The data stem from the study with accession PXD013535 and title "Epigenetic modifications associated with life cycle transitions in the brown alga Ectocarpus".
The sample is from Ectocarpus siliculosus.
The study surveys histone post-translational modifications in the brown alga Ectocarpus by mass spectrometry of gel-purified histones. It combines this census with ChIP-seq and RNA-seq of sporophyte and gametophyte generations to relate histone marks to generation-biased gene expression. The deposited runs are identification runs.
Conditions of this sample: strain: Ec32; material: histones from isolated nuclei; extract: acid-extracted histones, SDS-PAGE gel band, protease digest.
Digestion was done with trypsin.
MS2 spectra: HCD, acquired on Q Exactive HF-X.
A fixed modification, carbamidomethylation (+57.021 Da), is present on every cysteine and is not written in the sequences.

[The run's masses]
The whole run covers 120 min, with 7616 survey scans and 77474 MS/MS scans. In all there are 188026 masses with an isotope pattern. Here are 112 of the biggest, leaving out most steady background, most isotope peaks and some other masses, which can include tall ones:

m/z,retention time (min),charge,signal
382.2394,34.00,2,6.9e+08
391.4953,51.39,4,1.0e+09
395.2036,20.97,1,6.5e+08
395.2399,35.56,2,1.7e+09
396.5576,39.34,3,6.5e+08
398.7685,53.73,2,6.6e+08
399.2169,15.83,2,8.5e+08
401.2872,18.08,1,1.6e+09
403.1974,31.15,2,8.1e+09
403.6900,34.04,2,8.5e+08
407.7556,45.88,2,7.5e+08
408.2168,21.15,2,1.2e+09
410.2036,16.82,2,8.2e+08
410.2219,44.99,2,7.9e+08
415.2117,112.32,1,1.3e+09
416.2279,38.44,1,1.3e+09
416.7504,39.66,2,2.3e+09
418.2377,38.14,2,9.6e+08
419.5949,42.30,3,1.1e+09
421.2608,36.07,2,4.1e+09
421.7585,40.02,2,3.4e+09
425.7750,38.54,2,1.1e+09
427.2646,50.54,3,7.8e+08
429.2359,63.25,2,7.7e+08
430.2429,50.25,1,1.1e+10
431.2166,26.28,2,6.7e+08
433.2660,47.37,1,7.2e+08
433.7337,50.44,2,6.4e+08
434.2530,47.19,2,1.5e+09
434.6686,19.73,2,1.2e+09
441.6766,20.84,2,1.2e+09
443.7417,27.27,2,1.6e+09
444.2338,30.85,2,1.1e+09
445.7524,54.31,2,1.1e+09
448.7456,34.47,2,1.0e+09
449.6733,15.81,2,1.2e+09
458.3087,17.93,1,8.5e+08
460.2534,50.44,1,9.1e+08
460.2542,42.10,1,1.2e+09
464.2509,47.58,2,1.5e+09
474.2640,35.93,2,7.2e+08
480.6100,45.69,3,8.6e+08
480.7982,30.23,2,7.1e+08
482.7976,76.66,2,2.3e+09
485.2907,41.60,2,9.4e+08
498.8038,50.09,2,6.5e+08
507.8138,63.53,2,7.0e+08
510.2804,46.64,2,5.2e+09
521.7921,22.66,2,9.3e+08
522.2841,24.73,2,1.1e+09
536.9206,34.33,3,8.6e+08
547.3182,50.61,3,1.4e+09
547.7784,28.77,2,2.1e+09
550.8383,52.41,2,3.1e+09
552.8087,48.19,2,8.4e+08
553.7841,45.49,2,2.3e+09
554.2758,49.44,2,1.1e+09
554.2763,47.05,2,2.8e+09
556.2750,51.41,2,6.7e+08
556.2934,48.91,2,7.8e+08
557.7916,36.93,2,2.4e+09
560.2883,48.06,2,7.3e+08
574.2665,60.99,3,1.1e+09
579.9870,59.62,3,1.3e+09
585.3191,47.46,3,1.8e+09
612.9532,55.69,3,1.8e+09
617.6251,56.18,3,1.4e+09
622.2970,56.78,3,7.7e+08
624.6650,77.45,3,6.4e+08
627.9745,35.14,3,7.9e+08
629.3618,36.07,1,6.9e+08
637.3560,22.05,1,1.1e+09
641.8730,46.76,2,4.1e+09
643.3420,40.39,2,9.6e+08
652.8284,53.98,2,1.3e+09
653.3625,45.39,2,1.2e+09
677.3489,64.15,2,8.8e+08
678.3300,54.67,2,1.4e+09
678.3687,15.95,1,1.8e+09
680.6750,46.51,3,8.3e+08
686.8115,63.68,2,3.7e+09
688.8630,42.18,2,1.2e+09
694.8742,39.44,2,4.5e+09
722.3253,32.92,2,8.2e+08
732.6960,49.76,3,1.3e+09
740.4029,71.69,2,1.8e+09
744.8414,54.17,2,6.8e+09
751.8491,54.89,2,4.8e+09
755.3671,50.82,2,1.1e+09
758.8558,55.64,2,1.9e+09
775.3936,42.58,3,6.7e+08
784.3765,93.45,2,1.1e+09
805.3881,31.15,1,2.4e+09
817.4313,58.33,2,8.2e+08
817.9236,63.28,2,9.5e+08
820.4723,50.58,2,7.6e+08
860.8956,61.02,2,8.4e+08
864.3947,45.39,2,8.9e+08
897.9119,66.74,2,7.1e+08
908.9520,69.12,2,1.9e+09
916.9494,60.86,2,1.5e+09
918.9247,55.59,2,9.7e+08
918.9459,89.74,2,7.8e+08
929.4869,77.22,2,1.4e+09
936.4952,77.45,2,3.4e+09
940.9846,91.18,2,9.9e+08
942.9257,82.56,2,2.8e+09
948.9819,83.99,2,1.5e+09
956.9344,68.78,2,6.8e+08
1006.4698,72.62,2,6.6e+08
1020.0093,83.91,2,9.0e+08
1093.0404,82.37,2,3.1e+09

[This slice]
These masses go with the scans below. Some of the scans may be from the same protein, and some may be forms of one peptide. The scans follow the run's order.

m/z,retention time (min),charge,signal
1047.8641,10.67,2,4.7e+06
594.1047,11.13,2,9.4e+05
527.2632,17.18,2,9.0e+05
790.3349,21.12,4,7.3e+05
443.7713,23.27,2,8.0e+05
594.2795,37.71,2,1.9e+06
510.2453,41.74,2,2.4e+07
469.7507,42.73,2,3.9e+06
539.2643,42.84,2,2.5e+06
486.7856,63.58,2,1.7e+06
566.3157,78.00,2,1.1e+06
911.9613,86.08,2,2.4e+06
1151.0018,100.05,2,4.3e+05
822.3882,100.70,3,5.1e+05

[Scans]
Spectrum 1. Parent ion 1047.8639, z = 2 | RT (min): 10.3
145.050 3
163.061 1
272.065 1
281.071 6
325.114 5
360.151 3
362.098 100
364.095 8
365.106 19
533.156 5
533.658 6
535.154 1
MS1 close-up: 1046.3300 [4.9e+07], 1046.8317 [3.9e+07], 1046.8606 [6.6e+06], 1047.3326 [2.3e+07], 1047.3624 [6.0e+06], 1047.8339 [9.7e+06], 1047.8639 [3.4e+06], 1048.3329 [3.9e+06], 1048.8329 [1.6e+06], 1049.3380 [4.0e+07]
Fragment assignments: -
Suggested sequence: no peptide assigned

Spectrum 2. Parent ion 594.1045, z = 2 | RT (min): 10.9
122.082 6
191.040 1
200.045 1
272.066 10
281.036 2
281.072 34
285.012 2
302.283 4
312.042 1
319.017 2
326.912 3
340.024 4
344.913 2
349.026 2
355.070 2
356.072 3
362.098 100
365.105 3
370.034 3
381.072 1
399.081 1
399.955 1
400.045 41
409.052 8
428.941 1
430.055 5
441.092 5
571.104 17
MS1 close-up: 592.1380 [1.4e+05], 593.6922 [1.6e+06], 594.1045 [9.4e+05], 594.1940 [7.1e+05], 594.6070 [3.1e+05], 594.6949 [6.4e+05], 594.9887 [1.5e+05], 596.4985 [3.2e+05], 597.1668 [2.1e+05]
Fragment assignments: -
Suggested sequence: unknown

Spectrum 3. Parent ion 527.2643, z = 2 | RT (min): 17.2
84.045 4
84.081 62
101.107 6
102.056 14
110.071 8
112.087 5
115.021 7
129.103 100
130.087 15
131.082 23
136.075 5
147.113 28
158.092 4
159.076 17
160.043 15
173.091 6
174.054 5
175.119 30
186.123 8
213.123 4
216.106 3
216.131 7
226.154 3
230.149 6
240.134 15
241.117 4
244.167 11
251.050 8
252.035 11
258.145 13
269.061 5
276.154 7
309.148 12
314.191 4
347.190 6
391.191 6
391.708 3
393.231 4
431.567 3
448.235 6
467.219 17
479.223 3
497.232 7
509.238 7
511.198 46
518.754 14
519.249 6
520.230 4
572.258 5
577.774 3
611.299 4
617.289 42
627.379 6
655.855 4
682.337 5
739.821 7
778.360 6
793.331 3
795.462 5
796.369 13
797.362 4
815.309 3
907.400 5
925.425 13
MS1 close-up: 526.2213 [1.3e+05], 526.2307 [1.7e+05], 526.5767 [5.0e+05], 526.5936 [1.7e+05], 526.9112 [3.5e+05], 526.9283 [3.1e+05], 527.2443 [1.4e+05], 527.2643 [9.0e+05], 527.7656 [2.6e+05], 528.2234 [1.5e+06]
Fragment assignments: 84.045 [E-H2O immonium] | 84.081 [K-NH3 immonium] | 101.107 [a1] | 102.056 [E immonium] | 129.103 [y1-H2O] | 130.087 [y1-NH3] | 136.075 [Y immonium] | 147.113 [y1] | 216.106 [y4-NH3^2] | 230.149 [a2] | 240.134 [b2-H2O] | 241.117 [b2-NH3] | 258.145 [b2] | 276.154 [y2] | 347.190 [y3] | 448.235 [y4] | 518.754 [parent-NH3^2] | 611.299 [y5] | 682.337 [y6] | 778.360 [b7] | 796.369 [y7] | 907.400 [b8] | 925.425 [y8]
Suggested sequence: KENAYTAEK, firm, 99%

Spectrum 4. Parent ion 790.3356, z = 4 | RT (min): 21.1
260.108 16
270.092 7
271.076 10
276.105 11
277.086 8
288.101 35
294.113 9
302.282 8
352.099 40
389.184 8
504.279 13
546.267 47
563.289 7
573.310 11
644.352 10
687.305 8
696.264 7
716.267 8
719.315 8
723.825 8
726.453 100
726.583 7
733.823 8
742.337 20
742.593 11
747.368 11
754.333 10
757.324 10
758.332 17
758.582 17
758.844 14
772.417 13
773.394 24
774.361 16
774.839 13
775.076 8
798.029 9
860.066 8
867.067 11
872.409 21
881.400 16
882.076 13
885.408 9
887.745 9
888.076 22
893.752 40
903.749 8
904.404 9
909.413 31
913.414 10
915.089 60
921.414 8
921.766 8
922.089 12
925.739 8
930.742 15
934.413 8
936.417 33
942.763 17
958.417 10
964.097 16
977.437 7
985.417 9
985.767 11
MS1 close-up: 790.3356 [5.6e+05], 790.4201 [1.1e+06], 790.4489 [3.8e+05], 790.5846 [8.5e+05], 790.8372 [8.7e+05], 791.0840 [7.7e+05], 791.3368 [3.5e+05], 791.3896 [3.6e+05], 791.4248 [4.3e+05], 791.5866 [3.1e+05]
Fragment assignments: -
Suggested sequence: no confident match

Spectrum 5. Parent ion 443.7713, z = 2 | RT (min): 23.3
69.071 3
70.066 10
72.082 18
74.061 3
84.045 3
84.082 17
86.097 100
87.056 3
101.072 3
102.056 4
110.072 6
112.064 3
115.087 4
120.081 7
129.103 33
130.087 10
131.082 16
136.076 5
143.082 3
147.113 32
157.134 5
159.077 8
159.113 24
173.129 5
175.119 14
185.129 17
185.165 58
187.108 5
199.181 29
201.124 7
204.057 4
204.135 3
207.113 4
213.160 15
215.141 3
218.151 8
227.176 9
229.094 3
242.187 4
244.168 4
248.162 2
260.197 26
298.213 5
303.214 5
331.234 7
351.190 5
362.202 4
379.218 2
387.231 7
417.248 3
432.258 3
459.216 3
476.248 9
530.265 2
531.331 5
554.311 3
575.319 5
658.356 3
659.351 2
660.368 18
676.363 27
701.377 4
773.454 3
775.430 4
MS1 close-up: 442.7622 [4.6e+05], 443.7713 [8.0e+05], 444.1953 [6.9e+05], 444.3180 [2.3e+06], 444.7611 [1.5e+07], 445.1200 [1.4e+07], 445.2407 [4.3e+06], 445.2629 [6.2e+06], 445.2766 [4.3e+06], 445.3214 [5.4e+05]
Fragment assignments: 72.082 [V immonium] | 84.045 [E-H2O immonium] | 84.082 [K-NH3 immonium] | 86.097 [L/I immonium] | 102.056 [E immonium] | 175.119 [y1] | 199.181 [a2] | 227.176 [b2] | 303.214 [y2] | 387.231 [y6^2] | 432.258 [y3] | 531.331 [y4] | 660.368 [y5] | 773.454 [y6]
Suggested sequence: IIEVEKR, fair, 75%; LLERDIK, speculative, 15%
Different peptides fit this precursor.
Apparently also in the isolation window: IVTVNNTK/2 at m/z 444.76, with 147.113 [y1] | 213.160 [b2] | 248.162 [y2] | 362.202 [y3] | 476.248 [y4] | 575.319 [y5] | 676.363 [y6] | 775.430 [y7]

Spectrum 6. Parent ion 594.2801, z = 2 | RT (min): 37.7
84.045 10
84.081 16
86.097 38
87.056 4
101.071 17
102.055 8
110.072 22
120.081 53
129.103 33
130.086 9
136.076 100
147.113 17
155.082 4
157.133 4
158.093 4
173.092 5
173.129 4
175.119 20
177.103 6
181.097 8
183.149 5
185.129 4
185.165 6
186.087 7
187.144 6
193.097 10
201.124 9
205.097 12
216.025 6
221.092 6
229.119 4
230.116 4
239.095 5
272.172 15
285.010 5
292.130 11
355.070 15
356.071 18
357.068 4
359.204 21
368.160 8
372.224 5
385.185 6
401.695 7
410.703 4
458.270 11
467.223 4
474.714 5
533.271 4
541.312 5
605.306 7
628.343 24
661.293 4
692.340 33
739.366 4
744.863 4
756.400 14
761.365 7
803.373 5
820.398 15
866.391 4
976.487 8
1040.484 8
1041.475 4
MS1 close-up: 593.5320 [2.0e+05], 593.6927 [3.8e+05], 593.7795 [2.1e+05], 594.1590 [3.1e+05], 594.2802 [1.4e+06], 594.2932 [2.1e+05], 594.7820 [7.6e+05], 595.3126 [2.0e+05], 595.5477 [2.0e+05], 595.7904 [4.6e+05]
Fragment assignments: 84.045 [Q-NH3 immonium] | 101.071 [Q immonium] | 120.081 [F immonium] | 136.076 [Y immonium] | 158.093 [y1-NH3] | 175.119 [y1] | 177.103 [a2] | 193.097 [internal GY-CO] | 205.097 [b2] | 221.092 [internal GY] | 272.172 [y2] | 292.130 [internal YQ] | 359.204 [y3] | 368.160 [b3] | 401.695 [y7-H2O^2] | 410.703 [y7^2] | 458.270 [y4] | 541.312 [y5-CH4SO] | 605.306 [y5] | 628.343 [y6-CH4SO] | 692.340 [y6] | 756.400 [y7-CH4SO] | 803.373 [y7-NH3] | 820.398 [y7] | 976.487 [y9-CH4SO] | 1040.484 [y9]
Suggested sequence: FGYQSM(+15.99)VSPR, firm, 99%

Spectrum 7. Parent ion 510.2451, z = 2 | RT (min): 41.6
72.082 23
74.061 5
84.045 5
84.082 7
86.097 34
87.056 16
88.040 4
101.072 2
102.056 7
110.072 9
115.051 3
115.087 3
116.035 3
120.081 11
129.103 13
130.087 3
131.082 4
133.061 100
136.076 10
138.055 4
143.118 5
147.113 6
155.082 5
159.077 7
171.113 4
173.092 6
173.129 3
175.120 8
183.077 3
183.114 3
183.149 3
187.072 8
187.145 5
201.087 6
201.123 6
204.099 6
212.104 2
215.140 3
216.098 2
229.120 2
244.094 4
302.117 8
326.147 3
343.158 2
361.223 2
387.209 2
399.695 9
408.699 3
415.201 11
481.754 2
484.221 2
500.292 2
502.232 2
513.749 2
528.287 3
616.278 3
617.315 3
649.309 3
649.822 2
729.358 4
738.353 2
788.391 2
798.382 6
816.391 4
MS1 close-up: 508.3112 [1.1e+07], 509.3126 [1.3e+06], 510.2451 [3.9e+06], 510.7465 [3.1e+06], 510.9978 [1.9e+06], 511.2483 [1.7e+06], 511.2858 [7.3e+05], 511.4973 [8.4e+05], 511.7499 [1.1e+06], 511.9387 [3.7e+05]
Fragment assignments: -
Suggested sequence: none found

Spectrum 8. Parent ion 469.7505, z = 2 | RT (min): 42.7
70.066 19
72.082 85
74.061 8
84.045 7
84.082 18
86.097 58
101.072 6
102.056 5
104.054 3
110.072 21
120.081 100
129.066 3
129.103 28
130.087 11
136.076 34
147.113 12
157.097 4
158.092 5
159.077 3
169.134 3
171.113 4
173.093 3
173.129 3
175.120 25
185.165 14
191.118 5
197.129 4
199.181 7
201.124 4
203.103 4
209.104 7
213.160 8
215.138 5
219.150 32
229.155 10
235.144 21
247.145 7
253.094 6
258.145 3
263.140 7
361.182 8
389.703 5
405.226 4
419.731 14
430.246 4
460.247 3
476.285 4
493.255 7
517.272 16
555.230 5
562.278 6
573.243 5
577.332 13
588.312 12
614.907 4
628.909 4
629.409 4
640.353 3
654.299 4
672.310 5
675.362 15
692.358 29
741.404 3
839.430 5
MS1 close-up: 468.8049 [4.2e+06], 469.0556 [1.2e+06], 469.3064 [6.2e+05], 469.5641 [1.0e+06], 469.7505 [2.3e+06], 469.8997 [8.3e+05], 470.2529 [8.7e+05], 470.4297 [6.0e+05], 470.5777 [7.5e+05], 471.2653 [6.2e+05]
Fragment assignments: 72.082 [V immonium] | 74.061 [T immonium] | 86.097 [L/I immonium] | 120.081 [F immonium] | 158.092 [y1-NH3] | 175.120 [y1] | 197.129 [internal TL-H2O] | 215.138 [internal TL] | 219.150 [a2] | 247.145 [b2] | 476.285 [y4] | 577.332 [y5] | 692.358 [y6] | 839.430 [y7]
Suggested sequence: VFDTSTLR, good, 85%

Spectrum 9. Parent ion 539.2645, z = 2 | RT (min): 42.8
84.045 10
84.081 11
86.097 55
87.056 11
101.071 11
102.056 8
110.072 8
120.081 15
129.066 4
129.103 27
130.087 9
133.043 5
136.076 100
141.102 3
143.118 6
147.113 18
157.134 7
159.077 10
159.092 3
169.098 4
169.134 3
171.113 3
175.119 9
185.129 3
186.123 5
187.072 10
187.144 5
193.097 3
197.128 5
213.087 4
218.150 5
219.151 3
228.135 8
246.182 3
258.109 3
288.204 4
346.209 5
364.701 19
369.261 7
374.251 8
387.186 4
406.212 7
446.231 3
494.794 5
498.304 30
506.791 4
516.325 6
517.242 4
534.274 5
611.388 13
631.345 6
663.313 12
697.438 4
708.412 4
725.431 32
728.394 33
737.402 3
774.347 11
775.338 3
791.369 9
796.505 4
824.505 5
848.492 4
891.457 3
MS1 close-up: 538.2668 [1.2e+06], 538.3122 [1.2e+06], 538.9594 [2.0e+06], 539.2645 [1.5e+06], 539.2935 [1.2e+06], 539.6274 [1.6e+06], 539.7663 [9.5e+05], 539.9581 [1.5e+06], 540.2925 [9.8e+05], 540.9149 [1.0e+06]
Fragment assignments: 84.081 [K-NH3 immonium] | 86.097 [L/I immonium] | 101.071 [internal AG-CO] | 129.066 [internal AG] | 129.103 [y1-H2O] | 130.087 [y1-NH3] | 136.076 [Y immonium] | 143.118 [internal GL-CO] | 147.113 [y1] | 157.134 [internal LA-CO] | 159.077 [a2] | 171.113 [internal GL] | 185.129 [internal LA] | 187.072 [b2] | 213.087 [internal PD] | 218.150 [y2] | 346.209 [y4] | 364.701 [y8^2] | 446.231 [y9^2] | 631.345 [y7] | 728.394 [y8] | 891.457 [y9]
Suggested sequence: DAYPDGLAGAK, firm, 99%
Apparently also in the isolation window: RLVELNVQEQCVK/3 at m/z 538.96, with 246.182 [y2] | 369.261 [b3] | 406.212 [y3] | 498.304 [b4] | 534.274 [y4] | 611.388 [b5] | 663.313 [y5] | 725.431 [b6] | 791.369 [y6] | 824.505 [b7]

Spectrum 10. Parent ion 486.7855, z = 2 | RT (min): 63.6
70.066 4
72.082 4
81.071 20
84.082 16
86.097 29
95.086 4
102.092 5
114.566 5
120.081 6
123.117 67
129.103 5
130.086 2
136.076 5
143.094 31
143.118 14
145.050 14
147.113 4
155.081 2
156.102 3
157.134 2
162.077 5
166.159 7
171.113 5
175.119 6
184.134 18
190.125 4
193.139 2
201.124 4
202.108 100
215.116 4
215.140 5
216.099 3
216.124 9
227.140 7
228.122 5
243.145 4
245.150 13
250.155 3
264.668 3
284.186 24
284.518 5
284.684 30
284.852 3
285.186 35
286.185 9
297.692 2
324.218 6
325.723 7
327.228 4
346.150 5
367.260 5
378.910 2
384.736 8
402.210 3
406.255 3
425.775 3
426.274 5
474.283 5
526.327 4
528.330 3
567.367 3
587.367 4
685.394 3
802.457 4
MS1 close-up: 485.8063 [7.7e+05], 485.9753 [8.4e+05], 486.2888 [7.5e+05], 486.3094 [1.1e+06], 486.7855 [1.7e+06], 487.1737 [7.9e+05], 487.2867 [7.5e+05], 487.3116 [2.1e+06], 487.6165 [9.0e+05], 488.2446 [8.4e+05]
Fragment assignments: 86.097 [L/I immonium] | 143.118 [a2] | 171.113 [b2] | 175.119 [y1] | 474.283 [y3] | 587.367 [y4] | 802.457 [y6]
Suggested sequence: GLSQLWIR, good, 90%

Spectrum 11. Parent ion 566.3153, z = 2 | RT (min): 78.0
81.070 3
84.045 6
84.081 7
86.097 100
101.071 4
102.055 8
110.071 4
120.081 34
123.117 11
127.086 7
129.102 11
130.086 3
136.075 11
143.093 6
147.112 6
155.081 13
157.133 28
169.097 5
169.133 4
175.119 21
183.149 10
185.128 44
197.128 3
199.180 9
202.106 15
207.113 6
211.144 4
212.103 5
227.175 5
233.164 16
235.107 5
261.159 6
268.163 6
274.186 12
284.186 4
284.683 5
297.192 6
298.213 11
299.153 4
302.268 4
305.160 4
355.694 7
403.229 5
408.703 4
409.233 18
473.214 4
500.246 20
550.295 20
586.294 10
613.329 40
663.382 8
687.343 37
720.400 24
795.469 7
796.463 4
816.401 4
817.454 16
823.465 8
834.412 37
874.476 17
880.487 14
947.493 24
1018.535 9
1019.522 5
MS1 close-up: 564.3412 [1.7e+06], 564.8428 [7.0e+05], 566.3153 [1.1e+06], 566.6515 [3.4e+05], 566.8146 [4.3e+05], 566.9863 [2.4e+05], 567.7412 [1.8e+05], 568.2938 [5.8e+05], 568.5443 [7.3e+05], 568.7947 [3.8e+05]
Fragment assignments: 86.097 [L/I immonium] | 120.081 [F immonium] | 136.075 [Y immonium] | 157.133 [a2] | 175.119 [y1] | 185.128 [b2] | 233.164 [internal LF-CO] | 261.159 [internal LF] | 298.213 [b3] | 305.160 [y2-NH3] | 408.703 [y6-H2O^2] | 586.294 [y4] | 687.343 [y5] | 816.401 [y6-H2O] | 834.412 [y6] | 947.493 [y7] | 1018.535 [y8]
Suggested sequence: LALFTTYFR, firm, 99%

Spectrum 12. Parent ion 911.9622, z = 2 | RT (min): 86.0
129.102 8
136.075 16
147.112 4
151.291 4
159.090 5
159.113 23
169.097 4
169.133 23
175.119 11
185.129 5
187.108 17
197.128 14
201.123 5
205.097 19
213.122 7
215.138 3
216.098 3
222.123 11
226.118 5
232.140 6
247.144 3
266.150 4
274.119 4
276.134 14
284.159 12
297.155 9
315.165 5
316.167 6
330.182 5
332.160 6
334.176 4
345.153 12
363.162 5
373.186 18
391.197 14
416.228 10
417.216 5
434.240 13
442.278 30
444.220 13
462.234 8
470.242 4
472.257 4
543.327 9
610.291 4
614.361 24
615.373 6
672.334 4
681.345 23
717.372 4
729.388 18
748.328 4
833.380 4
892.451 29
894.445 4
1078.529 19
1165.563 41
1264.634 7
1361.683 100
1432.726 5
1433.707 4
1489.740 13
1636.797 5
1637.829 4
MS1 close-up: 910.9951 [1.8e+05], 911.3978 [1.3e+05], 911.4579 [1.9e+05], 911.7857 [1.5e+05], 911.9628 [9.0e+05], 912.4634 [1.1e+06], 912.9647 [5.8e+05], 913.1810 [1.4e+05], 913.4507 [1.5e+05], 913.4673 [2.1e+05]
Fragment assignments: 136.075 [Y immonium] | 159.090 [W immonium] | 159.113 [a2] | 169.097 [b2-H2O] | 169.133 [internal PV-CO] | 175.119 [y1] | 187.108 [b2] | 197.128 [internal PV] | 205.097 [internal FG] | 226.118 [internal GAP] | 232.140 [y2] | 247.144 [internal VF] | 266.150 [internal PVS-H2O] | 274.119 [internal SW] | 276.134 [internal FGA] | 284.159 [internal PVS] | 316.167 [b3-H2O] | 334.176 [b3] | 373.186 [b4-H2O] | 391.197 [b4] | 434.240 [a5] | 442.278 [y4] | 444.220 [b5-H2O] | 462.234 [b5] | 470.242 [internal PVSW] | 543.327 [y5] | 614.361 [y6] | 672.334 [y12-H2O^2] | 681.345 [y12^2] | 729.388 [y7] | 748.328 [internal PVSWYD] | 892.451 [y8] | 1078.529 [y9] | 1165.563 [y10] | 1264.634 [y11] | 1361.683 [y12] | 1432.726 [y13] | 1489.740 [y14] | 1636.797 [y15]
Suggested sequence: SVFGAPVSWYDATPLGR, firm, 99%

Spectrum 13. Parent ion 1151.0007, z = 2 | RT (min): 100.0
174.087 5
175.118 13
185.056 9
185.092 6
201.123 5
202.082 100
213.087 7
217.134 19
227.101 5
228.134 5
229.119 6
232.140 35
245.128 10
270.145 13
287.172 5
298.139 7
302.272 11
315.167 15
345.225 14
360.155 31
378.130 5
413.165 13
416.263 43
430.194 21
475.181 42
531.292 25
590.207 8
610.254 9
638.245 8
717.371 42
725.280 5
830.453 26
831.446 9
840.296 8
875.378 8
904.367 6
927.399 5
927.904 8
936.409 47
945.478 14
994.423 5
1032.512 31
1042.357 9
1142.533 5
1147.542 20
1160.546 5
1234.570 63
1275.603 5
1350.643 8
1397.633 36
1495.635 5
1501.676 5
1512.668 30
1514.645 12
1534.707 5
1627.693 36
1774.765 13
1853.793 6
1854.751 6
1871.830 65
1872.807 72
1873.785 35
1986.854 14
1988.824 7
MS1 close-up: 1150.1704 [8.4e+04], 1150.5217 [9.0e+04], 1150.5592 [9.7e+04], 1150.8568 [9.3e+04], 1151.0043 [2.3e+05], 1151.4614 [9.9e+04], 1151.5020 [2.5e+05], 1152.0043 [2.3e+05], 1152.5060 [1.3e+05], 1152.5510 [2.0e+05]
Fragment assignments: 174.087 [a2] | 175.118 [y1] | 185.056 [b2-NH3] | 185.092 [internal DP-CO] | 201.123 [internal ID-CO] | 202.082 [b2] | 213.087 [internal DP] | 217.134 [internal PF-CO] | 228.134 [internal NI] | 229.119 [internal ID] | 232.140 [y2] | 245.128 [internal PF] | 287.172 [a3] | 298.139 [b3-NH3] | 315.167 [b3] | 345.225 [y3] | 360.155 [internal DPF] | 378.130 [internal FDD] | 413.165 [b4-NH3] | 416.263 [y4] | 430.194 [b4] | 475.181 [internal DPFD] | 531.292 [y5] | 638.245 [internal PFDDY] | 717.371 [y6] | 725.280 [internal PFDDYS] | 830.453 [y7] | 904.367 [b8] | 927.399 [y16-H2O^2] | 927.904 [y16-NH3^2] | 936.409 [y16^2] | 945.478 [y8] | 1032.512 [y9] | 1147.542 [y10] | 1234.570 [y11] | 1397.633 [y12] | 1495.635 [y13-NH3] | 1512.668 [y13] | 1627.693 [y14] | 1774.765 [y15] | 1853.793 [y16-H2O] | 1871.830 [y16] | 1986.854 [y17]
Suggested sequence: SNIDPFDDYSDSDIWDALGR, firm, 99%

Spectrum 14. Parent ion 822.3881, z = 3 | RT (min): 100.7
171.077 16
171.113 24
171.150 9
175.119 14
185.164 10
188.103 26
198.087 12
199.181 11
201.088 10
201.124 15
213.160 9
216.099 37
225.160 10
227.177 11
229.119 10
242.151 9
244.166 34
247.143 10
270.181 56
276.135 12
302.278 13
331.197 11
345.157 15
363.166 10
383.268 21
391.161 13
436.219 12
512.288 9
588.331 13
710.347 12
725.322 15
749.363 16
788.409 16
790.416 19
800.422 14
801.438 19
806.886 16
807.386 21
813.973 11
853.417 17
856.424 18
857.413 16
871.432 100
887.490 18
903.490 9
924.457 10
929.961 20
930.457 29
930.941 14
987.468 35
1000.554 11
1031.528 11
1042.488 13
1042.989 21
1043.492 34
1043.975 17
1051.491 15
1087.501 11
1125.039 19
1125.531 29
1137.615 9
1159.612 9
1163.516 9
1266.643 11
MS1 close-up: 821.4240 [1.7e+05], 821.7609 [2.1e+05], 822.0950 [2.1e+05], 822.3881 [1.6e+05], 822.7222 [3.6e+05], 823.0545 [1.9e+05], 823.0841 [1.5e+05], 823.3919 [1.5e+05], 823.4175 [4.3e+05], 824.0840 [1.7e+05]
Fragment assignments: 188.103 [a2] | 198.087 [b2-H2O] | 216.099 [b2] | 244.166 [y2] | 331.197 [y3] | 345.157 [b3-H2O] | 363.166 [b3] | 391.161 [internal FQD] | 588.331 [y6] | 749.363 [y14^2] | 788.409 [y8] | 806.886 [y15^2] | 807.386 [y15^2 13C] | 856.424 [y16^2] | 887.490 [y9] | 929.961 [y17^2] | 930.457 [y17^2 13C] | 987.468 [y18^2] | 1000.554 [y10] | 1042.488 [y19-H2O^2] | 1042.989 [y19-NH3^2] | 1043.492 [y19-NH3^2 13C] | 1051.491 [y19^2] | 1125.039 [y20^2] | 1125.531 [y20^2 13C] | 1137.615 [y11]
Suggested sequence: NTFQDFVDCAEHLVAEGVTSPK at M+1, firm, 99%

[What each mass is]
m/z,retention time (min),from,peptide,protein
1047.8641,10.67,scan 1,unassigned,-
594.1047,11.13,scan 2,unassigned,-
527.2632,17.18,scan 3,KENAYTAEK,Prolyl endopeptidase (D8LFV2)
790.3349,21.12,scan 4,unassigned,-
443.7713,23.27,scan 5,IIEVEKR (uncertain),"Uncharacterized protein (D7G0B6), if the peptide is right"
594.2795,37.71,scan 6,FGYQSM(+15.99)VSPR,Prolyl endopeptidase (D8LFV2)
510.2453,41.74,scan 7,unassigned,-
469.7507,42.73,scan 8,VFDTSTLR,Prolyl endopeptidase (D8LFV2)
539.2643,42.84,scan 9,DAYPDGLAGAK,Prolyl endopeptidase (D8LFV2)
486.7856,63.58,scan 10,GLSQLWIR,Prolyl endopeptidase (D8LFV2)
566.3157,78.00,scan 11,LALFTTYFR,Uncharacterized protein (D7G0B6)
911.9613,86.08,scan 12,SVFGAPVSWYDATPLGR,Uncharacterized protein (D7G0B6)
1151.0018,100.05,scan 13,SNIDPFDDYSDSDIWDALGR,Uncharacterized protein (D7G0B6)
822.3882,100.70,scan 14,NTFQDFVDCAEHLVAEGVTSPK at M+1,Prolyl endopeptidase (D8LFV2)

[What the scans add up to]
- Scans 3, 6, 8, 9, 10 and 14: 6 peptides of Prolyl endopeptidase (Esi_0152_0011, D8LFV2). These scans cover residues 106-114, 407-414, 440-457, 509-519 and 579-600 of its 823 residues.
- Scans 11, 12 and 13: 3 peptides of Uncharacterized protein (Esi_0040_0029, D7G0B6). These scans cover residues 975-983, 1018-1034 and 1334-1353 of its 1511 residues. Scan 5 may belong here too.